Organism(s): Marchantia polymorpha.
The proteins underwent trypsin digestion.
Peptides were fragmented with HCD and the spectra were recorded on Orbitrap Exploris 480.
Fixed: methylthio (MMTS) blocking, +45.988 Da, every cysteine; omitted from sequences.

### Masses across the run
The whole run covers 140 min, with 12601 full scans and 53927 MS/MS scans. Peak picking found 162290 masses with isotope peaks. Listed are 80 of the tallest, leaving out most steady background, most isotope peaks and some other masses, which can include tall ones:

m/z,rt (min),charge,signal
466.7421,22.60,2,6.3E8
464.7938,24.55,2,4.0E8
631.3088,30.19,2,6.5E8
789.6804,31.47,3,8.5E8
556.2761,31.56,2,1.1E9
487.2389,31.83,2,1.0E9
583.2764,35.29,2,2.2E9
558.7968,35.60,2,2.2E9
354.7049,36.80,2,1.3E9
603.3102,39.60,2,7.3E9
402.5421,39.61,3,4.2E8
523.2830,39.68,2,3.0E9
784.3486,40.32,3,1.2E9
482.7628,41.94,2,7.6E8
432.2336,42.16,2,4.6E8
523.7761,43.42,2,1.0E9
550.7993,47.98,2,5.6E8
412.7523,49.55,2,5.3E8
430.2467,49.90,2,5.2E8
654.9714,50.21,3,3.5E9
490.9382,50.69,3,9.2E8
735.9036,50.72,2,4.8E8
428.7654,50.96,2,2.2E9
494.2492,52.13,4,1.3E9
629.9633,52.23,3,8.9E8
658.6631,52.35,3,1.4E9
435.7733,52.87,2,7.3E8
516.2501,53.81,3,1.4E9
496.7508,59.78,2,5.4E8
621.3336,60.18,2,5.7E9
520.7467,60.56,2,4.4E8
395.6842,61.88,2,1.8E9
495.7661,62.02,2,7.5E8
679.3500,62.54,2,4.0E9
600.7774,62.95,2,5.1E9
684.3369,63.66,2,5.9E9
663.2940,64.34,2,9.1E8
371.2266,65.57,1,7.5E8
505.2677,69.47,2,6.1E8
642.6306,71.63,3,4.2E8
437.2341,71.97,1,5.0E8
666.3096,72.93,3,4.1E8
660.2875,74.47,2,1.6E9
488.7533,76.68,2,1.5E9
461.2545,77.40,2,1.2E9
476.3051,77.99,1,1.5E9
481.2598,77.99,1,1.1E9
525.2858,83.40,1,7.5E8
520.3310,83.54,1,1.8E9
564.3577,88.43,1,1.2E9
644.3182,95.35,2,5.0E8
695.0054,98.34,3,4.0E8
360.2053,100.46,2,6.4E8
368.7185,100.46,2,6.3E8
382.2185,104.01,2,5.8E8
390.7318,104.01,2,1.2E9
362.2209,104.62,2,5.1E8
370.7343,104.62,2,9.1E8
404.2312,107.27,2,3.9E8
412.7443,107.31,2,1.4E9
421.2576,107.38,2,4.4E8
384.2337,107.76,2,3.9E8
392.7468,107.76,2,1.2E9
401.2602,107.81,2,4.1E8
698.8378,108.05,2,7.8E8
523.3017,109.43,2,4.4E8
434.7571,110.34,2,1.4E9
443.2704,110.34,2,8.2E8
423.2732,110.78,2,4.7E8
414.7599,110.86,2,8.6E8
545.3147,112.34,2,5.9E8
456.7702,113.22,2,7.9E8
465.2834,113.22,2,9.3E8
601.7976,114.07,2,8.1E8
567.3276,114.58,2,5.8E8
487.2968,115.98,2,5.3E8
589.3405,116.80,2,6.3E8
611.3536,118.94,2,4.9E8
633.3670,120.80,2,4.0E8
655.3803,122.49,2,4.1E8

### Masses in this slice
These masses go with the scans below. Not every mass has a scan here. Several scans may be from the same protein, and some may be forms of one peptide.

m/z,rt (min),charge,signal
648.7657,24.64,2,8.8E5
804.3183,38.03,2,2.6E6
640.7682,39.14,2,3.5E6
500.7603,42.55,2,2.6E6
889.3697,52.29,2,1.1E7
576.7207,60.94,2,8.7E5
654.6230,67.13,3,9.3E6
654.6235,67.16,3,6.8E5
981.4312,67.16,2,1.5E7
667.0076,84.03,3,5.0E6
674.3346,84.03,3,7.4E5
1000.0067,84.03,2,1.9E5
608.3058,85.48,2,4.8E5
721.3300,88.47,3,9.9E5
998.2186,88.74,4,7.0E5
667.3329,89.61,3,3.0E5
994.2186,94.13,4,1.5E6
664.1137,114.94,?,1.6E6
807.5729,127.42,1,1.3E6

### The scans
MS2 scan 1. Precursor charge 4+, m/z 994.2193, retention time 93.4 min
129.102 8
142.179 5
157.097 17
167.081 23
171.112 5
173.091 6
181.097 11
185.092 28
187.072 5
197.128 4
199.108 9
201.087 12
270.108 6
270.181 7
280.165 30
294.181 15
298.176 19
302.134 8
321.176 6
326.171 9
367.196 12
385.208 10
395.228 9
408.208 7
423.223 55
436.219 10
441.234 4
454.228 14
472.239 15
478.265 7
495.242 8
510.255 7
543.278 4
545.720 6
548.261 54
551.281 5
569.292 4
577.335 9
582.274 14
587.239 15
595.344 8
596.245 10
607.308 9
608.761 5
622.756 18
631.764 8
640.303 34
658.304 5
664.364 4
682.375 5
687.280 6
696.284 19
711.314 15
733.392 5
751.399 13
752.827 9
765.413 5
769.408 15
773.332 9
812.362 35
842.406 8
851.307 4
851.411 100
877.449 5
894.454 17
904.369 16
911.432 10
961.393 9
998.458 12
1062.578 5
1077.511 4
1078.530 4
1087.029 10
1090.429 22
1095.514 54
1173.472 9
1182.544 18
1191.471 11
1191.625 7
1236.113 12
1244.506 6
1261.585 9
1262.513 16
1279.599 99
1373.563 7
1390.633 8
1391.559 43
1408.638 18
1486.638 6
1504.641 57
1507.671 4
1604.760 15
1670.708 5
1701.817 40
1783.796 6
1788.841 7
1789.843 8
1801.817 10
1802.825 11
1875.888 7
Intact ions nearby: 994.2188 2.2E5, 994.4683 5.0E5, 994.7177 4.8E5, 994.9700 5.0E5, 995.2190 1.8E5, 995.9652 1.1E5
Peak assignments: y3 +SSK = 321.176; y4 +S = 408.208; y5 +S = 495.242; y6 +S = 582.274; y7 +E = 711.314; y8 +T = 812.362; y9 +V = 911.432; y10 +S = 998.458; y11 +P = 1095.514; y11²⁺ = 548.261; y12 +S = 1182.544; y13 +P = 1279.599; y13²⁺ = 640.303; y14 +E = 1408.638; y16 +PV = 1604.760; y17 +P = 1701.817; y17²⁺ = 851.411; y18 +S = 1788.841; y19 +S = 1875.888; y22²⁺ +PTV = 1087.029; b4 = 472.239; b5 +A = 543.278; b6 +D = 658.304; b7 +D = 773.332; b8 +M = 904.369; b9 +G = 961.393; b10 +E = 1090.429; b10²⁺ = 545.720; b11 +T = 1191.471; b11²⁺ = 596.245; b12 +A = 1262.513; b12²⁺ = 631.764; b13 +E = 1391.559; b13²⁺ = 696.284; b14 +L = 1504.641; b14²⁺ = 752.827; b17 +PSL = 1801.817; y1-H2O = 129.102; y11-H2O = 1077.511; y13-H2O = 1261.585; y14-H2O = 1390.633; y17-H2O²⁺ = 842.406; b3-NH3 = 326.171; b4-H2O = 454.228; b11-H2O = 1173.472; b11-H2O²⁺ = 587.239; b12-H2O = 1244.506; b12-H2O²⁺ = 622.756; b13-H2O = 1373.563; b13-H2O²⁺ = 687.280; b14-H2O = 1486.638; b16-H2O = 1670.708; b17-H2O = 1783.796; internal PS-CO = 157.097; internal PS-H2O = 167.081; internal PT-CO = 171.112; internal TA = 173.091; internal PT-H2O = 181.097; internal PS = 185.092; internal AD = 187.072; internal PV = 197.128; internal PT = 199.108; internal EA = 201.087; internal LPS-H2O = 280.165; internal PPV = 294.181; internal LPS = 298.176; internal ETA = 302.134; internal PTVS = 385.208; internal PSLP = 395.228; internal PPVE = 423.223; internal PVEPS = 510.255; internal PTVSSP = 569.292; internal PSLPTV = 595.344; internal PPVEPS = 607.308; y18+i = 1789.843; b17+i = 1802.825
Best candidate: KDVEADDMGETAELPSLPTVSSPPVEPSPSVTESSSSSK (confidence 0.99)

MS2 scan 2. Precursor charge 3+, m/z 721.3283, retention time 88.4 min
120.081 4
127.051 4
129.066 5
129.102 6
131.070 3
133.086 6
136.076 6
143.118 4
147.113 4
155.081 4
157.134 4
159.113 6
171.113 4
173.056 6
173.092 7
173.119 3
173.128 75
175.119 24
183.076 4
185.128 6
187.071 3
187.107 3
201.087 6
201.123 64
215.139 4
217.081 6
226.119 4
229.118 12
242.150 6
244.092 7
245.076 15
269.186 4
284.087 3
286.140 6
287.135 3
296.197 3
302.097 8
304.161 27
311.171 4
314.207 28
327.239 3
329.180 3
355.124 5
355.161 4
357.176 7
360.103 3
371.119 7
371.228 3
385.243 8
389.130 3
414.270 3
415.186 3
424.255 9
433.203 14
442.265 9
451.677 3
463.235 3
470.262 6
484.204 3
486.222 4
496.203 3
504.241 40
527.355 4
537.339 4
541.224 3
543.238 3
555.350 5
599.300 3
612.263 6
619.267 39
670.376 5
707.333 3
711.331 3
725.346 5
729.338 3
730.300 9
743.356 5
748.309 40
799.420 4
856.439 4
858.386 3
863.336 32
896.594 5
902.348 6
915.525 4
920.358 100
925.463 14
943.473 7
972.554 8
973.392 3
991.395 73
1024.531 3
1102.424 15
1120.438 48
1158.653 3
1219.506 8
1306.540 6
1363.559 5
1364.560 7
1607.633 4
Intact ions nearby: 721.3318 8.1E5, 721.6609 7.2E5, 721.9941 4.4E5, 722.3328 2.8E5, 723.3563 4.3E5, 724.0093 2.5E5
Peak assignments: y1 +R = 175.119; y2 +E = 304.161; y3 +E = 433.203; y4 +A = 504.241; y5 +D = 619.267; y6 +E = 748.309; y7 +D = 863.336; y8 +G = 920.358; y9 +A = 991.395; y9²⁺ = 496.203; y10 +E = 1120.438; y11 +V = 1219.506; y12 +S = 1306.540; y13 +G = 1363.559; y15 +DE = 1607.633; b2 +SL = 201.123; b3 +L = 314.207; b4 +A = 385.243; b5 +G = 442.265; b6 +L = 555.350; b7 +D = 670.376; b8 +E = 799.420; b9 +G = 856.439; b10 +S = 943.473; y2-NH3 = 287.135; y6-H2O = 730.300; y8-H2O = 902.348; y8-H2O²⁺ = 451.677; y9-H2O = 973.392; y10-H2O = 1102.424; b3-H2O = 296.197; b5-H2O = 424.255; b6-H2O = 537.339; b10-H2O = 925.463; b11-H2O = 1024.531; a2 = 173.128; a5 = 414.270; a6 = 527.355; internal AG = 129.066; internal GL-CO = 143.118; internal LA-CO = 157.134; internal SV-CO = 159.113; internal GL = 171.113; internal GD = 173.056; internal EA-CO = 173.092; internal EA-H2O = 183.076; internal LA = 185.128; internal EG = 187.071; internal SV = 187.107; internal EA = 201.087; internal DE-CO = 217.081; internal LD = 229.118; internal LAG = 242.150; internal AGD = 244.092; internal DE = 245.076; internal DEG-H2O = 284.087; internal GLD = 286.140; internal DEG = 302.097; internal AGLD = 357.176; internal DED = 360.103; internal DEGS = 389.130; y13+i = 1364.560
Best candidate: SLLAGLDEGSVEAGDEDAEER (confidence 0.99)

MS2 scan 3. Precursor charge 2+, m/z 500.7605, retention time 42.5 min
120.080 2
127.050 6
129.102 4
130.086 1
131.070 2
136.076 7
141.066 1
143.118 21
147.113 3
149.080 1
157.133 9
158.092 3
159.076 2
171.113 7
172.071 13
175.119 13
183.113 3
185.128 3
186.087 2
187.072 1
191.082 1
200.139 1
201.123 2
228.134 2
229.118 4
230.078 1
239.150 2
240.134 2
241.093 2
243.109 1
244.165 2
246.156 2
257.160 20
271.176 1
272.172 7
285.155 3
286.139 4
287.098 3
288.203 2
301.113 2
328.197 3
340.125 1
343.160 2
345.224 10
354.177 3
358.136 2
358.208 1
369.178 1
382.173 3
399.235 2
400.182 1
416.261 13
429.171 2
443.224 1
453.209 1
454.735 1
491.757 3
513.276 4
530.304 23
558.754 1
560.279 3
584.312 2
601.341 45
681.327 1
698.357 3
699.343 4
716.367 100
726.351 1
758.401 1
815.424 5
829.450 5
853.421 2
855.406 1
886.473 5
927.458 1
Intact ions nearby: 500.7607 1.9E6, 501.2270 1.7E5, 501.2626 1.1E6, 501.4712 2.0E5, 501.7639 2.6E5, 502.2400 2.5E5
Peak assignments: y1 +R = 175.119; y2 +L = 288.203; y3 +G = 345.224; y4 +A = 416.261; y5 +N = 530.304; y6 +A = 601.341; y7 +D = 716.367; y8 +L = 829.450; y9 +G = 886.473; b3 +GGG = 172.071; b4 +L = 285.155; b5 +D = 400.182; y1-NH3 = 158.092; y2-NH3 = 271.176; y3-NH3 = 328.197; y4-NH3 = 399.235; y5-NH3 = 513.276; y6-NH3 = 584.312; y7-H2O = 698.357; y7-NH3 = 699.343; b5-H2O = 382.173; b6-H2O = 453.209; a4 = 257.160; p-H2O²⁺ = 491.757; internal GL-CO = 143.118; internal DA-CO = 159.076; internal GL = 171.113; internal AN = 186.087; internal DA = 187.072; internal LD-CO = 201.123; internal GGL = 228.134; internal LD = 229.118; internal NAG = 243.109; internal GLD = 286.139; internal DAN = 301.113; internal GGLD = 343.160
Best candidate: GGGLDANAGLR (confidence 0.99)

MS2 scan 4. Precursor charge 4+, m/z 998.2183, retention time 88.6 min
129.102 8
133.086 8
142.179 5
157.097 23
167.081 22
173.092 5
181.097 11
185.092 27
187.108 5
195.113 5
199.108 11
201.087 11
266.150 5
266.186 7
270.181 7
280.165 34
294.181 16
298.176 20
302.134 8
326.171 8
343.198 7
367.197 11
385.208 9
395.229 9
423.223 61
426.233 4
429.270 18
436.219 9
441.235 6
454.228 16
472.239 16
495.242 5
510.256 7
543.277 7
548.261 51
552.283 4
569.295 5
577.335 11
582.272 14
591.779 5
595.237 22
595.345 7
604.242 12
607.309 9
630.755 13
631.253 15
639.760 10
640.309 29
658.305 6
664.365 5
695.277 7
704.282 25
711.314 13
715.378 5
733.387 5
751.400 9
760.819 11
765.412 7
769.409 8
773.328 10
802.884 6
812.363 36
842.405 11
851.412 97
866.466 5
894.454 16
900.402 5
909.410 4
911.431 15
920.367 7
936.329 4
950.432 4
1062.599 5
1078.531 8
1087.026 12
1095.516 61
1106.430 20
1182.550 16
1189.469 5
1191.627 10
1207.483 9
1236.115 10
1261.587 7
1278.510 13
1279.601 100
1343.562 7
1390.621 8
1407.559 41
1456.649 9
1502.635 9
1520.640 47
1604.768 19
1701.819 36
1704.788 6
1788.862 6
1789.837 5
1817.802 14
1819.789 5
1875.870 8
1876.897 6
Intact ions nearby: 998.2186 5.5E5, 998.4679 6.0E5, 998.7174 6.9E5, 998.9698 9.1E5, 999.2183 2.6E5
Compared with scan 1, this peptide measures about 16.00 Da heavier. Recurring here: that scan's y13, y13²⁺, y16, y17, y17²⁺, y18, y19 and y22²⁺. Moved by the same mass, divided by the ion's charge: scan 1's b8 to 920.367, b10 to 1106.430, b11 to 1207.483, b11²⁺ to 604.242, b12 to 1278.510.
Peak assignments: y5 = 495.242; y6 +S = 582.272; y7 +E = 711.314; y8 +T = 812.363; y9 +V = 911.431; y11 +PS = 1095.516; y11²⁺ = 548.261; y12 +S = 1182.550; y12²⁺ = 591.779; y13 +P = 1279.601; y13²⁺ = 640.309; y16 +PVE = 1604.768; y16²⁺ = 802.884; y17 +P = 1701.819; y17²⁺ = 851.412; y18 +S = 1788.862; y19 +S = 1875.870; y22²⁺ +PTV = 1087.026; b3 +KDV = 343.198; b4 +E = 472.239; b5 +A = 543.277; b6 +D = 658.305; b7 +D = 773.328; b8 +M(ox) = 920.367; b10 +GE = 1106.430; b11 +T = 1207.483; b11²⁺ = 604.242; b12 +A = 1278.510; b12²⁺ = 639.760; b13 +E = 1407.559; b13²⁺ = 704.282; b14 +L = 1520.640; b14²⁺ = 760.819; b17 +PSL = 1817.802; b17²⁺ = 909.410; b33²⁺ = 1704.788; y1-H2O = 129.102; y13-H2O = 1261.587; y14-H2O = 1390.621; y17-H2O²⁺ = 842.405; b3-NH3 = 326.171; b4-H2O = 454.228; b11-H2O = 1189.469; b11-H2O²⁺ = 595.237; b12-H2O²⁺ = 630.755; b12-NH3²⁺ = 631.253; b13-CH4SO = 1343.562; b13-H2O²⁺ = 695.277; b14-CH4SO = 1456.649; b14-H2O = 1502.635; b17-H2O²⁺ = 900.402; internal PS-CO = 157.097; internal PS-H2O = 167.081; internal TA = 173.092; internal PT-H2O = 181.097; internal PS = 185.092; internal VS = 187.108; internal PP = 195.113; internal PT = 199.108; internal EA = 201.087; internal LPS-H2O = 280.165; internal PPV = 294.181; internal LPS = 298.176; internal ETA = 302.134; internal PTVS = 385.208; internal PSLP = 395.229; internal PPVE = 423.223; internal PVEPS = 510.256; internal PTVSSP = 569.295; internal PSLPTV = 595.345; internal PPVEPS = 607.309
Best candidate: KDVEADDM(ox)GETAELPSLPTVSSPPVEPSPSVTESSSSSK (confidence 0.99)

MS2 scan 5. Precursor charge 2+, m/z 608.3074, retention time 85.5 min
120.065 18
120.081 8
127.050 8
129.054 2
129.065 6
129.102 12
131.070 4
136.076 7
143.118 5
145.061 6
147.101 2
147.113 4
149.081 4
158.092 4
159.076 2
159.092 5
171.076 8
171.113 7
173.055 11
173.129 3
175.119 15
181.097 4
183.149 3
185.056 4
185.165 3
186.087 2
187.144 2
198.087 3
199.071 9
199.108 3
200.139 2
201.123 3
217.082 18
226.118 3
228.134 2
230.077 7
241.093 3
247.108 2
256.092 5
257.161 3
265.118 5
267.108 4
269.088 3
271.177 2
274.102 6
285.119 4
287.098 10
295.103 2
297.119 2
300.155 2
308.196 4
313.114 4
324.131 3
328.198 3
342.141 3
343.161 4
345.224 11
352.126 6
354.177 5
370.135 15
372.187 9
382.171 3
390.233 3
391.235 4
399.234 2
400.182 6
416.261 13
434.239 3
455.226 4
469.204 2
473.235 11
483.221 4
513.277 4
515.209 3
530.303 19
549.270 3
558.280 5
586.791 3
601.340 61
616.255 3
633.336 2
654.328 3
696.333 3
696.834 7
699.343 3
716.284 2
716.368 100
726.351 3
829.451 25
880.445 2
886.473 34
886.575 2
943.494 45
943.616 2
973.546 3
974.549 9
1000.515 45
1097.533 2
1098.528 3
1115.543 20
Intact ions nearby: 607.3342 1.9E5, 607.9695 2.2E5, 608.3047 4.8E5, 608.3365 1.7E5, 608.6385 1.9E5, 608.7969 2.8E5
Compared with scan 3, the neutral mass is about 215.09 Da heavier. Recurring here: scan 3's y1, y3, y4, y5, y6, y7, y8 and y9.
Peak assignments: y1 +R = 175.119; y3 +GL = 345.224; y4 +A = 416.261; y5 +N = 530.303; y6 +A = 601.340; y7 +D = 716.368; y8 +L = 829.451; y9 +G = 886.473; y10 +G = 943.494; y11 +G = 1000.515; y1-NH3 = 158.092; y2-NH3 = 271.177; y3-NH3 = 328.198; y4-NH3 = 399.234; y5-NH3 = 513.277; y7-NH3 = 699.343; y12-NH3 = 1097.533; y12-NH3²⁺ = 549.270; b2-H2O = 198.087; b2-NH3 = 199.071; b3-NH3 = 256.092; b4-NH3 = 313.114; b5-NH3 = 370.135; b6-NH3 = 483.221; internal AG = 129.065; internal GL-CO = 143.118; internal GL = 171.113; internal AN = 186.087; internal GGL = 228.134; internal LDA = 300.155; internal GGLD = 343.161
Best candidate: TNGGGLDANAGLR (confidence 0.99)

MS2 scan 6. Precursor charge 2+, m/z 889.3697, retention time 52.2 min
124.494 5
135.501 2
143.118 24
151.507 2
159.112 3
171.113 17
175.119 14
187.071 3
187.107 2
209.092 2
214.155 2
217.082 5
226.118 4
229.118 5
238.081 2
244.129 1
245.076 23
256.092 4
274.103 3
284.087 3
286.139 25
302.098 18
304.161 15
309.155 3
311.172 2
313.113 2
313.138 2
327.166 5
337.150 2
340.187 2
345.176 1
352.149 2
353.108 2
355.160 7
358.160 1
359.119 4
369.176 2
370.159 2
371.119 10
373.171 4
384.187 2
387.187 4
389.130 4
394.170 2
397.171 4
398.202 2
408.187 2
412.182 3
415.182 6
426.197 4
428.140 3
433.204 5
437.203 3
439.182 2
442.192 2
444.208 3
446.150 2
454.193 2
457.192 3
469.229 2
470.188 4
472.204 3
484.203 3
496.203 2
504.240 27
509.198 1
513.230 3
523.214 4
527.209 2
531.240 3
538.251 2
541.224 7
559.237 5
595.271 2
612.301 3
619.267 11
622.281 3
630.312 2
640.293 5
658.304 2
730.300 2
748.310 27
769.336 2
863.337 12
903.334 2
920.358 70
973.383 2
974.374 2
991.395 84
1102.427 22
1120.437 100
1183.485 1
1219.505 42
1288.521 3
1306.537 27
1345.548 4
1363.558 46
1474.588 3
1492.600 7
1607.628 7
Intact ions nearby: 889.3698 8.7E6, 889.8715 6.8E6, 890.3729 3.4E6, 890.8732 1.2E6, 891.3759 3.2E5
Relative to scan 2, the neutral mass is about 384.24 Da lighter. Shared peaks include that scan's y8, y9, y9²⁺, y10, y11, y12, y13 and y15. Moved by the same mass: that scan's b6 to 171.113 (b2 here), b7 to 286.139 (b3 here), b8 to 415.182 (b4 here), b9 to 472.204 (b5 here), b10 to 559.237 (b6 here).
Peak assignments: y1 +R = 175.119; y2 +E = 304.161; y3 +E = 433.204; y4 +A = 504.240; y5 +D = 619.267; y6 +E = 748.310; y7 +D = 863.337; y8 +G = 920.358; y9 +A = 991.395; y9²⁺ = 496.203; y10 +E = 1120.437; y11 +V = 1219.505; y12 +S = 1306.537; y13 +G = 1363.558; y14 +E = 1492.600; y15 +D = 1607.628; b2 +GL = 171.113; b3 +D = 286.139; b4 +E = 415.182; b5 +G = 472.204; b6 +S = 559.237; b7 +V = 658.304; b14 = 1345.548; b15 +E = 1474.588; y6-H2O = 730.300; y8-NH3 = 903.334; y9-H2O = 973.383; y9-NH3 = 974.374; y10-H2O = 1102.427; y12-H2O = 1288.521; b4-H2O = 397.171; b5-H2O = 454.193; b6-H2O = 541.224; b7-H2O = 640.293; b8-H2O = 769.336; a2 = 143.118; a4 = 387.187; a5 = 444.208; a6 = 531.240; a7 = 630.312; internal SV-CO = 159.112; internal EG = 187.071; internal SV = 187.107; internal DE-CO = 217.082; internal GSV-H2O = 226.118; internal LD = 229.118; internal GSV = 244.129; internal DE = 245.076; internal EGS-H2O = 256.092; internal EGS = 274.103; internal DEG-H2O = 284.087; internal DEG = 302.098; internal LDE = 358.160; internal EGSV = 373.171; internal DEGS = 389.130
Best candidate: GLDEGSVEAGDEDAEER (confidence 0.99)

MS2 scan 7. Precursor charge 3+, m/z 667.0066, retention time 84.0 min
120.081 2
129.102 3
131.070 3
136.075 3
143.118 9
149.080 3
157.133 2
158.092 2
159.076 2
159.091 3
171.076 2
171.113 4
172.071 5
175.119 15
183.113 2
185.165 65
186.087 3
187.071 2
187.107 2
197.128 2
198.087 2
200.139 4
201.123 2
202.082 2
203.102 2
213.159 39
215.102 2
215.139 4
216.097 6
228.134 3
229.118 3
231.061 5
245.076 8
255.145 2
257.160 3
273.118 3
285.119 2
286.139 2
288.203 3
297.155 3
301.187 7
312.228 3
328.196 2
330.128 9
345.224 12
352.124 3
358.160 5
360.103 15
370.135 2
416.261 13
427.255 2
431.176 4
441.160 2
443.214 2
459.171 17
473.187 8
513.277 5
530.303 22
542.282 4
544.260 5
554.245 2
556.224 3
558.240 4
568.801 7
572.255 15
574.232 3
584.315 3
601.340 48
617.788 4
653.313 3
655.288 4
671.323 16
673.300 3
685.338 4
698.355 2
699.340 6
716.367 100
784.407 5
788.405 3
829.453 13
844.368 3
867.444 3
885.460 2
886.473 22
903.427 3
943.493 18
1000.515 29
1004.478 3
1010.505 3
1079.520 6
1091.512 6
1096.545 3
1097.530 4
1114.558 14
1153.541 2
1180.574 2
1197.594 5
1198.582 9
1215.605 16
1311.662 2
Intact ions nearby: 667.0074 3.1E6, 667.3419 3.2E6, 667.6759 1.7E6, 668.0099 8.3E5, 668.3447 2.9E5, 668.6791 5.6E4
Relative to scan 5, the neutral mass is about 783.40 Da heavier. Shared peaks include that scan's y4, y5, y6, y7, y8, y9, y10 and y11.
Peak assignments: y1 +R = 175.119; y2 +L = 288.203; y3 +G = 345.224; y4 +A = 416.261; y5 +N = 530.303; y6 +A = 601.340; y7 +D = 716.367; y8 +L = 829.453; y9 +G = 886.473; y10 +G = 943.493; y11 +G = 1000.515; y12 +N = 1114.558; y13 +T = 1215.605; b2 +VI = 213.159; b3 +V = 312.228; b4 +D = 427.255; b5 +D = 542.282; b6 +E = 671.323; b7 +I = 784.407; b8 +T = 885.460; y1-NH3 = 158.092; y3-NH3 = 328.196; y5-NH3 = 513.277; y6-NH3 = 584.315; y7-H2O = 698.355; y7-NH3 = 699.340; y12-H2O = 1096.545; y12-NH3 = 1097.530; y13-H2O = 1197.594; y13-NH3 = 1198.582; y14-NH3 = 1311.662; b6-H2O = 653.313; b8-H2O = 867.444; b12-NH3 = 1153.541; a2 = 185.165; internal GL-CO = 143.118; internal DA-CO = 159.076; internal GL = 171.113; internal NG = 172.071; internal AN = 186.087; internal DA = 187.071; internal VD-CO = 187.107; internal IT-H2O = 197.128; internal TN-H2O = 198.087; internal LD-CO = 201.123; internal VD = 215.102; internal IT = 215.139; internal TN = 216.097; internal GGL = 228.134; internal LD = 229.118; internal DD = 231.061; internal DE = 245.076; internal TNG = 273.118; internal GLD = 286.139; internal VDD = 330.128; internal DEI = 358.160; internal DDE = 360.103; internal IVDD = 443.214; internal VDDE = 459.171; internal DDEI = 473.187
Best candidate: VIVDDEITNGGGLDANAGLR (confidence 0.99)

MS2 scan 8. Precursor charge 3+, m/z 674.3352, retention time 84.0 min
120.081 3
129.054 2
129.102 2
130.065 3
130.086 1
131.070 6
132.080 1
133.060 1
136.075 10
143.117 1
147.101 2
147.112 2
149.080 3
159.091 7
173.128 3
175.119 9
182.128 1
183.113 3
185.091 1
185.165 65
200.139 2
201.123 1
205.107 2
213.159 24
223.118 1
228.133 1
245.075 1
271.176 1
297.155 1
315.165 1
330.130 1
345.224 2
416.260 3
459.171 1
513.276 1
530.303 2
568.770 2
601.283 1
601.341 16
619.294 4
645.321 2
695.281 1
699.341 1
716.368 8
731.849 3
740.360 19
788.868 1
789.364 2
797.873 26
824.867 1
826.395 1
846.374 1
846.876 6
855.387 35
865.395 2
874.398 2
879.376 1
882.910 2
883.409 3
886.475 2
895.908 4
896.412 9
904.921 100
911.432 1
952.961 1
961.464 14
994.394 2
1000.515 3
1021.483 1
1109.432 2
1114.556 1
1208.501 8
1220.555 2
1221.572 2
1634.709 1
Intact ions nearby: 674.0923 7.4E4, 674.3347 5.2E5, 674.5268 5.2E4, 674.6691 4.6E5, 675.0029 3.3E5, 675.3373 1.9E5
Relative to scan 7, this peptide measures about 21.99 Da heavier. The peaks in common include that scan's y3, y4, y5, y6, y7, y9, y11 and y12.
Peak assignments: y1 +R = 175.119; y3 +GL = 345.224; y4 +A = 416.260; y5 +N = 530.303; y6 +A = 601.341; y7 +D = 716.368; y9 +GL = 886.475; y11 +GG = 1000.515; y12 +N = 1114.556; y15²⁺ +E(na)IT = 740.360; y16²⁺ +D = 797.873; y17²⁺ +D = 855.387; y18²⁺ +V = 904.921; y19²⁺ +I = 961.464; b2 +VI = 213.159; b9 = 1021.483; y2-NH3 = 271.176; y5-NH3 = 513.276; y7-NH3 = 699.341; y15-NH3²⁺ = 731.849; y16-H2O²⁺ = 788.868; y16-NH3²⁺ = 789.364; y17-H2O²⁺ = 846.374; y17-NH3²⁺ = 846.876; y18-H2O²⁺ = 895.908; y18-NH3²⁺ = 896.412; a2 = 185.165; internal GGL = 228.133; internal VDD = 330.130
Best candidate: VIVDDEITNGGGLDANAGLR plus a sodium ion in place of a proton (+21.982 Da), site not determined (confidence 0.90)

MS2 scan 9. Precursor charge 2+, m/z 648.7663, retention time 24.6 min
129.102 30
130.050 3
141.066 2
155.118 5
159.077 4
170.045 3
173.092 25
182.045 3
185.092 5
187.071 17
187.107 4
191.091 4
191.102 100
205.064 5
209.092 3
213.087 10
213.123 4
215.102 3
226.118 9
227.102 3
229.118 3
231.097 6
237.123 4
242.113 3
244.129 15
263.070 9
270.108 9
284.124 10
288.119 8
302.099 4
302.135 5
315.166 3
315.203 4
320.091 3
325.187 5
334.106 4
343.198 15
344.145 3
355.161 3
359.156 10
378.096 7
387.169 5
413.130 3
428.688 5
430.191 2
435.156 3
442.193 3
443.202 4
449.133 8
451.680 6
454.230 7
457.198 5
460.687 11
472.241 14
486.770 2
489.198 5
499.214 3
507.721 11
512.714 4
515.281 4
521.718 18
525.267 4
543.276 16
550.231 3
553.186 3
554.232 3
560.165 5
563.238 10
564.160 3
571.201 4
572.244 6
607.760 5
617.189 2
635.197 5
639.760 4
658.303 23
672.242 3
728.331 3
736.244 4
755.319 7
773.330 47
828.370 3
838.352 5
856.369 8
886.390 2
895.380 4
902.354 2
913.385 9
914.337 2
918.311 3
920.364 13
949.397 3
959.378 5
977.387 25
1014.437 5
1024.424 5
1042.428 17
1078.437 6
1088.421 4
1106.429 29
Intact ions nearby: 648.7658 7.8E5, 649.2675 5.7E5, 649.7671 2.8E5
Relative to scan 4, the neutral mass is about 2693.33 Da lighter. Recurring here: scan 4's b3, b4, b5, b6, b7, b8 and b10.
Peak assignments: y2 +TA = 191.102; b2 +KD = 244.129; b3 +V = 343.198; b4 +E = 472.241; b5 +A = 543.276; b6 +D = 658.303; b7 +D = 773.330; b7²⁺ = 387.169; b8 +M(ox) = 920.364; b8²⁺ = 460.687; b9 +G = 977.387; b9²⁺ = 489.198; b10 +E = 1106.429; y2-H2O = 173.092; y3-H2O = 302.135; y4-H2O = 359.156; y7-H2O = 736.244; b2-H2O = 226.118; b2-NH3 = 227.102; b3-H2O = 325.187; b4-H2O = 454.230; b5-H2O = 525.267; b7-H2O = 755.319; b8-CH4SO = 856.369; b8-H2O = 902.354; b8-H2O²⁺ = 451.680; b9-CH4SO = 913.385; b9-H2O = 959.378; b10-CH4SO = 1042.428; b10-H2O = 1088.421; a3 = 315.203; a5 = 515.281; a9 = 949.397; a10 = 1078.437; p-H2O²⁺ = 639.760; internal AD-CO = 159.077; internal AD = 187.071; internal DV-CO = 187.107; internal M(ox)G = 205.064; internal ET-H2O = 213.087; internal DV = 215.102; internal VE = 229.118; internal ET = 231.097; internal DM(ox) = 263.070; internal GET-H2O = 270.108; internal GET = 288.119; internal ADD = 302.099; internal DM(ox)G = 320.091; internal M(ox)GE = 334.106; internal DVE = 344.145; internal DDM(ox) = 378.096; internal M(ox)GET = 435.156; internal ADDM(ox) = 449.133
Best candidate: KDVEADDM(ox)GETA (confidence 0.99)

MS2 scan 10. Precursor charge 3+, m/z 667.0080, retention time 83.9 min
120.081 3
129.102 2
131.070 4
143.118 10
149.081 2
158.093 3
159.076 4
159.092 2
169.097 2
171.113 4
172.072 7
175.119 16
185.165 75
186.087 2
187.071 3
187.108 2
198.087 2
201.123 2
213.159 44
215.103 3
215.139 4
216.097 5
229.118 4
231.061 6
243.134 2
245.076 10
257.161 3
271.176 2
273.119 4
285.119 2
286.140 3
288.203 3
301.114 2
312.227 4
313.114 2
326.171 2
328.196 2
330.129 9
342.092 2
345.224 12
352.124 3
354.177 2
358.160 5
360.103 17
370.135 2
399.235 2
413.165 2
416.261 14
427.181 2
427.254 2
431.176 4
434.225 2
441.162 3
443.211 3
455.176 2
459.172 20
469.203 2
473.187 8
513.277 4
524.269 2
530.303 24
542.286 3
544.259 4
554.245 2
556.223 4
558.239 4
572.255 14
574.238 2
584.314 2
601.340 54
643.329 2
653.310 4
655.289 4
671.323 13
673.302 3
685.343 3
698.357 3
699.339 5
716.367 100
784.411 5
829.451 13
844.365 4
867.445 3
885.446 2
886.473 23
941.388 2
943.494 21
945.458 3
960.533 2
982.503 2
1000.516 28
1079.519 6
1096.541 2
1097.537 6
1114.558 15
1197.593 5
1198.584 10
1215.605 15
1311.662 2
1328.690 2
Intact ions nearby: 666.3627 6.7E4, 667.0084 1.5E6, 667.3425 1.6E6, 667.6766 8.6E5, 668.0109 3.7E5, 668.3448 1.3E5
Same precursor as scan 7 and at about the same time. The peaks in common include scan 7's y6, y7, y8, y9, y10, y11, y12 and y13.
Peak assignments: y1 +R = 175.119; y2 +L = 288.203; y3 +G = 345.224; y4 +A = 416.261; y5 +N = 530.303; y6 +A = 601.340; y7 +D = 716.367; y8 +L = 829.451; y9 +G = 886.473; y10 +G = 943.494; y11 +G = 1000.516; y12 +N = 1114.558; y13 +T = 1215.605; y14 +I = 1328.690; b2 +VI = 213.159; b3 +V = 312.227; b4 +D = 427.254; b5 +D = 542.286; b6 +E = 671.323; b7 +I = 784.411; b8 +T = 885.446; y1-NH3 = 158.093; y2-NH3 = 271.176; y3-NH3 = 328.196; y4-NH3 = 399.235; y5-NH3 = 513.277; y6-NH3 = 584.314; y7-H2O = 698.357; y7-NH3 = 699.339; y11-H2O = 982.503; y12-H2O = 1096.541; y12-NH3 = 1097.537; y13-H2O = 1197.593; y13-NH3 = 1198.584; y14-NH3 = 1311.662; b5-H2O = 524.269; b6-H2O = 653.310; b8-H2O = 867.445; a2 = 185.165; a6 = 643.329; internal GL-CO = 143.118; internal DA-CO = 159.076; internal GL = 171.113; internal NG = 172.072; internal AN = 186.087; internal DA = 187.071; internal VD-CO = 187.108; internal TN-H2O = 198.087; internal LD-CO = 201.123; internal VD = 215.103; internal IT = 215.139; internal TN = 216.097; internal LD = 229.118; internal DD = 231.061; internal EI = 243.134; internal DE = 245.076; internal TNG = 273.119; internal GLD = 286.140; internal DAN = 301.114; internal VDD = 330.129; internal DDE-H2O = 342.092; internal DEI = 358.160; internal DDE = 360.103; internal IVDD = 443.211; internal VDDE = 459.172; internal DDEI = 473.187
Best candidate: VIVDDEITNGGGLDANAGLR (confidence 0.99)

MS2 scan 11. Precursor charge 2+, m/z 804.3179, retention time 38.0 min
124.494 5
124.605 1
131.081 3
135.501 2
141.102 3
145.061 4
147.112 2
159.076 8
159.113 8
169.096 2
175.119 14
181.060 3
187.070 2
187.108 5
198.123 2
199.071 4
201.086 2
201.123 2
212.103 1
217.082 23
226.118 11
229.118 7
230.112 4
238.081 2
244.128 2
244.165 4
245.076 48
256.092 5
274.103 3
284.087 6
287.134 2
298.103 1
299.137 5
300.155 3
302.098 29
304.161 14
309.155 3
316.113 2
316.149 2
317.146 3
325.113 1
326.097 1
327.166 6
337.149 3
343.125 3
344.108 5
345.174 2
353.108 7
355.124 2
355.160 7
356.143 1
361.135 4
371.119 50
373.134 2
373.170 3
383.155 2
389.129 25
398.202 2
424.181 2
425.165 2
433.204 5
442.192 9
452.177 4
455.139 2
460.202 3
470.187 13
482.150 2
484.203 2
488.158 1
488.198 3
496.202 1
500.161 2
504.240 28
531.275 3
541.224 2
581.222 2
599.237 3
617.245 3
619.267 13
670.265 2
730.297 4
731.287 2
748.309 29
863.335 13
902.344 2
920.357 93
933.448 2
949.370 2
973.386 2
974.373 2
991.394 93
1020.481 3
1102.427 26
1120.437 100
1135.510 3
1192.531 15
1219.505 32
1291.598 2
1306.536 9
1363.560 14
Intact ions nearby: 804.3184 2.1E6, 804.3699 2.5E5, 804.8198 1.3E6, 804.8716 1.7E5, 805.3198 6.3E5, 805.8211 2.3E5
Compared with scan 6, the neutral mass is about 170.10 Da lighter. Shared peaks include scan 6's y7, y8, y9, y9²⁺, y10, y11, y12 and y13. Moved by the same mass: that scan's b4 to 245.076 (b2 here), b5 to 302.098 (b3 here), b6 to 389.129 (b4 here), b7 to 488.198 (b5 here).
Peak assignments: y1 +R = 175.119; y2 +E = 304.161; y3 +E = 433.204; y4 +A = 504.240; y5 +D = 619.267; y6 +E = 748.309; y7 +D = 863.335; y8 +G = 920.357; y9 +A = 991.394; y9²⁺ = 496.202; y10 +E = 1120.437; y11 +V = 1219.505; y12 +S = 1306.536; y13 +G = 1363.560; b2 +DE = 245.076; b3 +G = 302.098; b4 +S = 389.129; b5 +V = 488.198; b6 +E = 617.245; y2-NH3 = 287.134; y6-H2O = 730.297; y6-NH3 = 731.287; y8-H2O = 902.344; y9-H2O = 973.386; y9-NH3 = 974.373; y10-H2O = 1102.427; b3-H2O = 284.087; b4-H2O = 371.119; b5-H2O = 470.187; b7-H2O = 670.265; a2 = 217.082; a3 = 274.103; a4 = 361.135; a5 = 460.202; internal GS = 145.061; internal EG-CO = 159.076; internal SV-CO = 159.113; internal SV-H2O = 169.096; internal EG = 187.070; internal SV = 187.108; internal EA = 201.086; internal VE-CO = 201.123; internal GSV-H2O = 226.118; internal VE = 229.118; internal GSV = 244.128; internal EDA-H2O = 298.103; internal VEA = 300.155; internal EDA = 316.113; internal SVE = 316.149; internal EAGD = 373.134; internal EGSV = 373.170
Best candidate: DEGSVEAGDEDAEER (confidence 0.99)

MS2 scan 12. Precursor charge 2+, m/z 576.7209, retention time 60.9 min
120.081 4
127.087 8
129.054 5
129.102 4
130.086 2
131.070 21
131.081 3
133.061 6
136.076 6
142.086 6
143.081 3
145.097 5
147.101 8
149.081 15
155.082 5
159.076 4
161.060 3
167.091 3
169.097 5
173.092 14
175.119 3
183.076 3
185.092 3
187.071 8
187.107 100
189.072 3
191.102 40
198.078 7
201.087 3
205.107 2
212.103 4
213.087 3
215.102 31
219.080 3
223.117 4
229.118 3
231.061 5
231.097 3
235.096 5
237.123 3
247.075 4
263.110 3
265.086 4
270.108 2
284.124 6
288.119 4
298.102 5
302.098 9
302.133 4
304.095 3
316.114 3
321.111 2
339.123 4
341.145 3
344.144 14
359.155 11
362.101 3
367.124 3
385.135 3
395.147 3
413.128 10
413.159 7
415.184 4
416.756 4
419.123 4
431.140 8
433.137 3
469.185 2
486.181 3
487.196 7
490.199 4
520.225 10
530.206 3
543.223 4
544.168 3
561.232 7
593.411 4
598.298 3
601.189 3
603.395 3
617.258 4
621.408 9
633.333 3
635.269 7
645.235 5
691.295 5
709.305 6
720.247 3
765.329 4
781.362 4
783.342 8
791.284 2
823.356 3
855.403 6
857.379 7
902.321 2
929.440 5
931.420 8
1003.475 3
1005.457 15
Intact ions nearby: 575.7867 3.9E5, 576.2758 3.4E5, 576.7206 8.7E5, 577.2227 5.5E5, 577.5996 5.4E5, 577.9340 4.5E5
Peak assignments: y2 +TA = 191.102; b2 +DV = 215.102; b3 +E = 344.144; b4 +A = 415.184; b5 +D = 530.206; b6 +D = 645.235; y2-H2O = 173.092; y3-H2O = 302.133; y4-H2O = 359.155; y5-H2O = 490.199; y7-H2O = 720.247; y8-H2O = 791.284; a2 = 187.107; internal GET-H2O = 270.108; internal GET = 288.119; internal EAD-H2O = 298.102; internal ADD = 302.098; internal DMG = 304.095; internal EAD = 316.114; internal DDM = 362.101; internal DDMG = 419.123; internal EADD = 431.140; internal ADDM = 433.137
Best candidate: DVEADDMGETA (confidence 0.99)

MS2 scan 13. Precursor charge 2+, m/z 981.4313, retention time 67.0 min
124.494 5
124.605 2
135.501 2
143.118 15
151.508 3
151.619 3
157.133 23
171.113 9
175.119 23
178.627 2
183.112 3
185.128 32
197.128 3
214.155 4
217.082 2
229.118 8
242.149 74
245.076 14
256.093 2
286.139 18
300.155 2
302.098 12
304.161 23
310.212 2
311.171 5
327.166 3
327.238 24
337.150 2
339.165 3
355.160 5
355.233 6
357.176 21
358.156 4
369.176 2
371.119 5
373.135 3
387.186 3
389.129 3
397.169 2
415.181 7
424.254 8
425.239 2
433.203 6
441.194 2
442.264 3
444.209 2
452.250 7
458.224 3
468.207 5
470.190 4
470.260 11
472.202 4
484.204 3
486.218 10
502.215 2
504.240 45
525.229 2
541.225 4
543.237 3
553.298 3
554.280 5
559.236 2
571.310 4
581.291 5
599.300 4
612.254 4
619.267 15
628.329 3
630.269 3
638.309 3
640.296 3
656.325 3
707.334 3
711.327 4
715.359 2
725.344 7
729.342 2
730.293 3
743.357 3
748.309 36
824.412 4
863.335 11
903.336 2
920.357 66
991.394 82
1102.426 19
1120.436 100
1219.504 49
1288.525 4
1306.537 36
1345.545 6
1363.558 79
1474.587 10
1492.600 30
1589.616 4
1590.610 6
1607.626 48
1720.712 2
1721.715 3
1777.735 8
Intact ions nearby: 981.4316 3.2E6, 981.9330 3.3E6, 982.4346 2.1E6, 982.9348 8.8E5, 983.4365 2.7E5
Relative to scan 6, the neutral mass is about 184.12 Da heavier. Shared peaks include scan 6's y8, y9, y10, y11, y12, y13, y14 and y15. Moved by the same mass: that scan's b2 to 355.233 (b4 here), b3 to 470.260 (b5 here), b4 to 599.300 (b6 here), b5 to 656.325 (b7 here), b6 to 743.357 (b8 here).
Peak assignments: y1 +R = 175.119; y2 +E = 304.161; y3 +E = 433.203; y4 +A = 504.240; y5 +D = 619.267; y6 +E = 748.309; y7 +D = 863.335; y8 +G = 920.357; y9 +A = 991.394; y10 +E = 1120.436; y11 +V = 1219.504; y12 +S = 1306.537; y13 +G = 1363.558; y14 +E = 1492.600; y15 +D = 1607.626; y16 +L = 1720.712; y17 +G = 1777.735; b2 +LA = 185.128; b3 +G = 242.149; b4 +L = 355.233; b5 +D = 470.260; b6 +E = 599.300; b7 +G = 656.325; b8 +S = 743.357; y6-H2O = 730.293; y8-NH3 = 903.336; y10-H2O = 1102.426; y12-H2O = 1288.525; y13-H2O = 1345.545; y14-H2O = 1474.587; y15-H2O = 1589.616; y15-NH3 = 1590.610; b5-H2O = 452.250; b6-H2O = 581.291; b7-H2O = 638.309; b8-H2O = 725.344; b9-H2O = 824.412; a2 = 157.133; a3 = 214.155; a4 = 327.238; a5 = 442.264; a6 = 571.310; a7 = 628.329; a8 = 715.359; internal GL-CO = 143.118; internal GL = 171.113; internal DE-CO = 217.082; internal LD = 229.118; internal DE = 245.076; internal GLD = 286.139; internal VEA = 300.155; internal DEG = 302.098; internal AGLD = 357.176; internal EAGD = 373.135; internal SVEA = 387.186; internal DEGS = 389.129; internal GLDE = 415.181; y16+i = 1721.715
Best candidate: LAGLDEGSVEAGDEDAEER (confidence 0.99)

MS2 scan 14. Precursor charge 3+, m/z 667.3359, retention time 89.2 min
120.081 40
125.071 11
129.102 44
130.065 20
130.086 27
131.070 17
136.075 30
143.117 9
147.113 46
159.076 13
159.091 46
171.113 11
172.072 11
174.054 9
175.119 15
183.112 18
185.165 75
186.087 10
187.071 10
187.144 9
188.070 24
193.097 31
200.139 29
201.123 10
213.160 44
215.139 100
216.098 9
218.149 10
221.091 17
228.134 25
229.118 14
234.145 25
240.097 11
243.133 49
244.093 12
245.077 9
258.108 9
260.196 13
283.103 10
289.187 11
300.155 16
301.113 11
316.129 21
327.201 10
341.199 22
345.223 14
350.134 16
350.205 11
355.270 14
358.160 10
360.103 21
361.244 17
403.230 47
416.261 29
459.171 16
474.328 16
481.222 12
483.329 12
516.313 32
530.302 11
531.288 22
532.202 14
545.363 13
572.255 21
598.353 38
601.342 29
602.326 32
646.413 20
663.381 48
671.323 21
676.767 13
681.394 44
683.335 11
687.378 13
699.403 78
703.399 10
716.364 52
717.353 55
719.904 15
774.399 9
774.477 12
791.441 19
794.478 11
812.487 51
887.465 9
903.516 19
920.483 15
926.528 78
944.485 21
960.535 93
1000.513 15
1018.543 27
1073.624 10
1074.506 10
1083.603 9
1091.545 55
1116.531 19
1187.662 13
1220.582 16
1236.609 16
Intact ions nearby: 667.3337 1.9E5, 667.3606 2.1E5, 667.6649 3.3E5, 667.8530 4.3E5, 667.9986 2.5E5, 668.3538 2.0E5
Against scan 10, the neutral mass is about 0.98 Da heavier. The peaks in common include scan 10's b2, b6, y1, y3 and y4. Moved by the same mass: that scan's y5 to 531.288, y6 to 602.326, y7 to 717.353, y9 to 887.465, y10 to 944.485.
Peak assignments: y1 +R = 175.119; y3 +GL = 345.223; y4 +A = 416.261; y5 +N(deam) = 531.288; y6 +A = 602.326; y7 +D = 717.353; y9 +GL = 887.465; y10 +G = 944.485; b2 +VI = 213.160; b6 = 671.323; a2 = 185.165
Best candidate: VIVDDEITNGGGLDAN(deam)AGLR (confidence 0.60); or VIVDDEITN(deam)GGGLDANAGLR (confidence 0.25)

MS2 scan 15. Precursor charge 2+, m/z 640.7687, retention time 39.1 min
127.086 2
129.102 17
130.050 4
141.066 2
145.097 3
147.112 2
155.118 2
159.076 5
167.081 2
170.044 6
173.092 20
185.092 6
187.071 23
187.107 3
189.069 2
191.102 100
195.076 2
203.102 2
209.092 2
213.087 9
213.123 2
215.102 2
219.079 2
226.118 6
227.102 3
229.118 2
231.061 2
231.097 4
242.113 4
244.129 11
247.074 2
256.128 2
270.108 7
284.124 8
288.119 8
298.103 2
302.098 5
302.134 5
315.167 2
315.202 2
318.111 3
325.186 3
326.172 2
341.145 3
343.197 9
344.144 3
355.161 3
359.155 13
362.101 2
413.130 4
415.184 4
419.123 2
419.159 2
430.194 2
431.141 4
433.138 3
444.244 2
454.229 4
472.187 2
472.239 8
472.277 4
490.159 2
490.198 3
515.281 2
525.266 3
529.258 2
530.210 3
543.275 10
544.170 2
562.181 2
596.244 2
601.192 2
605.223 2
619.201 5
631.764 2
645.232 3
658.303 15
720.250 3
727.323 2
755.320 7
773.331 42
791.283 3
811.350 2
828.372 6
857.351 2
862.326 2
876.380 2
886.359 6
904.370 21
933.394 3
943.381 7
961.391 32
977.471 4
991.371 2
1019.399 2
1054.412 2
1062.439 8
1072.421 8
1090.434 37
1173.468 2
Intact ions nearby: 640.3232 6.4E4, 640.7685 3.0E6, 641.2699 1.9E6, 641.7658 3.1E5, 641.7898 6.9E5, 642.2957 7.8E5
Relative to scan 9, the neutral mass is about 16.00 Da lighter. Shared peaks include that scan's b2, b3, b4, b5, b6, b7 and y2. Shifted by that mass: that scan's b8 to 904.370, b9 to 961.391, b10 to 1090.434.
Peak assignments: y2 +TA = 191.102; b2 +KD = 244.129; b3 +V = 343.197; b4 +E = 472.239; b5 +A = 543.275; b6 +D = 658.303; b7 +D = 773.331; b8 +M = 904.370; b9 +G = 961.391; b10 +E = 1090.434; b11²⁺ +T = 596.244; y2-H2O = 173.092; y3-H2O = 302.134; y4-H2O = 359.155; y5-H2O = 490.198; y6-H2O = 605.223; y7-H2O = 720.250; y8-H2O = 791.283; y10-H2O = 1019.399; b2-H2O = 226.118; b2-NH3 = 227.102; b3-H2O = 325.186; b3-NH3 = 326.172; b4-H2O = 454.229; b5-H2O = 525.266; b7-H2O = 755.320; b8-H2O = 886.359; b9-H2O = 943.381; b10-H2O = 1072.421; b11-H2O = 1173.468; a3 = 315.202; a4 = 444.244; a5 = 515.281; a8 = 876.380; a9 = 933.394; a10 = 1062.439; p-H2O²⁺ = 631.764; internal AD-CO = 159.076; internal AD = 187.071; internal DV-CO = 187.107; internal MG = 189.069; internal ET-CO = 203.102; internal ET-H2O = 213.087; internal DV = 215.102; internal DM-CO = 219.079; internal VE = 229.118; internal DD = 231.061; internal ET = 231.097; internal DM = 247.074; internal GET-H2O = 270.108; internal GET = 288.119; internal ADD = 302.098; internal MGE = 318.111; internal DVE = 344.144; internal DDM = 362.101; internal DVEA = 415.184; internal DDMG = 419.123; internal MGET = 419.159; internal EADD = 431.141; internal ADDM = 433.138
Best candidate: KDVEADDMGETA (confidence 0.99)

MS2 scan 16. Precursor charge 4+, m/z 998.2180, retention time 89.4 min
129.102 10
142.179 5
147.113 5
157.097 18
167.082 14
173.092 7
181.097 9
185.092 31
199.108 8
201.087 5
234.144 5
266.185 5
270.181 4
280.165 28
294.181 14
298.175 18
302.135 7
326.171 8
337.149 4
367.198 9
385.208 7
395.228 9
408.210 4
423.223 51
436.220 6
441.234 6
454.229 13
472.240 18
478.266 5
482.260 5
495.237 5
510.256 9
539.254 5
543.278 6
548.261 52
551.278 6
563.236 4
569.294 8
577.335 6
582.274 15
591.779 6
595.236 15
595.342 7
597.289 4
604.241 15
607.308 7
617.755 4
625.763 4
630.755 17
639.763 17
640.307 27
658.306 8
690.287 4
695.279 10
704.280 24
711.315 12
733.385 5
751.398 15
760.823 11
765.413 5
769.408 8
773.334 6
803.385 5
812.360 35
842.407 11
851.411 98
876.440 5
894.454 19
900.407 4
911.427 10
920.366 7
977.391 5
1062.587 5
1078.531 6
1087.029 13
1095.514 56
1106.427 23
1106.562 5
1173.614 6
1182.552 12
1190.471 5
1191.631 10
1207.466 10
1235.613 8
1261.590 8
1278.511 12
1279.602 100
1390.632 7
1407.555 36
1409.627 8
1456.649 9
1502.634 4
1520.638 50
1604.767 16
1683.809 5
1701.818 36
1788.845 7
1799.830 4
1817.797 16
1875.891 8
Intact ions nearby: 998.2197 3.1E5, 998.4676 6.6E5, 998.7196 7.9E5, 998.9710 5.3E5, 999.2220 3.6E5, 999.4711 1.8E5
The same precursor as scan 4. Recurring here: that scan's y13, y13²⁺, y16, y17, y17²⁺, y18, y19 and y22²⁺.
Peak assignments: y1 +K = 147.113; y2 +S = 234.144; y4 +SS = 408.210; y5 +S = 495.237; y6 +S = 582.274; y7 +E = 711.315; y8 +T = 812.360; y9 +V = 911.427; y11 +PS = 1095.514; y11²⁺ = 548.261; y12 +S = 1182.552; y12²⁺ = 591.779; y13 +P = 1279.602; y13²⁺ = 640.307; y16 +PVE = 1604.767; y17 +P = 1701.818; y17²⁺ = 851.411; y18 +S = 1788.845; y19 +S = 1875.891; y22²⁺ +PTV = 1087.029; y25²⁺ +PSL = 1235.613; b4 = 472.240; b5 +A = 543.278; b6 +D = 658.306; b7 +D = 773.334; b8 +M(ox) = 920.366; b9 +G = 977.391; b10 +E = 1106.427; b11 +T = 1207.466; b11²⁺ = 604.241; b12 +A = 1278.511; b12²⁺ = 639.763; b13 +E = 1407.555; b13²⁺ = 704.280; b14 +L = 1520.638; b14²⁺ = 760.823; b17 +PSL = 1817.797; y1-H2O = 129.102; y11-H2O²⁺ = 539.254; y13-H2O = 1261.590; y14-H2O = 1390.632; y17-H2O = 1683.809; y17-H2O²⁺ = 842.407; b3-NH3 = 326.171; b4-H2O = 454.229; b11-H2O²⁺ = 595.236; b12-H2O²⁺ = 630.755; b13-H2O²⁺ = 695.279; b14-CH4SO = 1456.649; b14-H2O = 1502.634; b17-H2O²⁺ = 900.407; internal PS-CO = 157.097; internal PS-H2O = 167.082; internal TA = 173.092; internal PT-H2O = 181.097; internal PS = 185.092; internal PT = 199.108; internal EA = 201.087; internal LPS-H2O = 280.165; internal PPV = 294.181; internal LPS = 298.175; internal ETA = 302.135; internal PTVS = 385.208; internal PSLP = 395.228; internal PPVE = 423.223; internal PVEPS = 510.256; internal PTVSSP = 569.294; internal PSLPTV = 595.342; internal PPVEPS = 607.308
Best candidate: KDVEADDM(ox)GETAELPSLPTVSSPPVEPSPSVTESSSSSK (confidence 0.99)

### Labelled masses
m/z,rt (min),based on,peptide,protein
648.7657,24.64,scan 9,KDVEADDM(ox)GETA,Eukaryotic translation initiation factor 5B (A0A176VVP8)
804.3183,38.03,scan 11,DEGSVEAGDEDAEER,Eukaryotic translation initiation factor 5B (A0A176VVP8)
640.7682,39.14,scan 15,KDVEADDMGETA,Eukaryotic translation initiation factor 5B (A0A176VVP8)
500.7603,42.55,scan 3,GGGLDANAGLR,Eukaryotic translation initiation factor 5B (A0A176VVP8)
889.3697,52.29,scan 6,GLDEGSVEAGDEDAEER,Eukaryotic translation initiation factor 5B (A0A176VVP8)
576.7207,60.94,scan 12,DVEADDMGETA,Eukaryotic translation initiation factor 5B (A0A176VVP8)
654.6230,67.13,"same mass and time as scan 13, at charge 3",LAGLDEGSVEAGDEDAEER,Eukaryotic translation initiation factor 5B (A0A176VVP8)
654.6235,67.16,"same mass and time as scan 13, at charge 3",LAGLDEGSVEAGDEDAEER,Eukaryotic translation initiation factor 5B (A0A176VVP8)
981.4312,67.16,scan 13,LAGLDEGSVEAGDEDAEER,Eukaryotic translation initiation factor 5B (A0A176VVP8)
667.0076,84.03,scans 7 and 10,VIVDDEITNGGGLDANAGLR,Eukaryotic translation initiation factor 5B (A0A176VVP8)
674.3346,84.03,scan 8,"VIVDDEITNGGGLDANAGLR, carrying a sodium ion in place of a proton (+21.982 Da) at an undetermined site",Eukaryotic translation initiation factor 5B (A0A176VVP8)
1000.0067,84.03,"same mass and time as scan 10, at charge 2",VIVDDEITNGGGLDANAGLR,Eukaryotic translation initiation factor 5B (A0A176VVP8)
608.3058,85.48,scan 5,TNGGGLDANAGLR,Eukaryotic translation initiation factor 5B (A0A176VVP8)
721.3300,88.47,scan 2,SLLAGLDEGSVEAGDEDAEER,Eukaryotic translation initiation factor 5B (A0A176VVP8)
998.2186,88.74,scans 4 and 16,KDVEADDM(ox)GETAELPSLPTVSSPPVEPSPSVTESSSSSK,Eukaryotic translation initiation factor 5B (A0A176VVP8)
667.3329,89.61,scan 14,VIVDDEITNGGGLDAN(deam)AGLR (site uncertain),Eukaryotic translation initiation factor 5B (A0A176VVP8)
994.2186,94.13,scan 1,KDVEADDMGETAELPSLPTVSSPPVEPSPSVTESSSSSK,Eukaryotic translation initiation factor 5B (A0A176VVP8)
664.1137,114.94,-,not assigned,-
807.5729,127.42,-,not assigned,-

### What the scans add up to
- Scans 1, 2, 3, 4, 5, 6, 7, 8, 9, 10, 11, 12, 13, 14, 15 and 16: 10 peptides of Eukaryotic translation initiation factor 5B (AXG93_4242s1090, A0A176VVP8). These scans cover residues 346-366, 400-419 and 454-492 of its 1601 residues.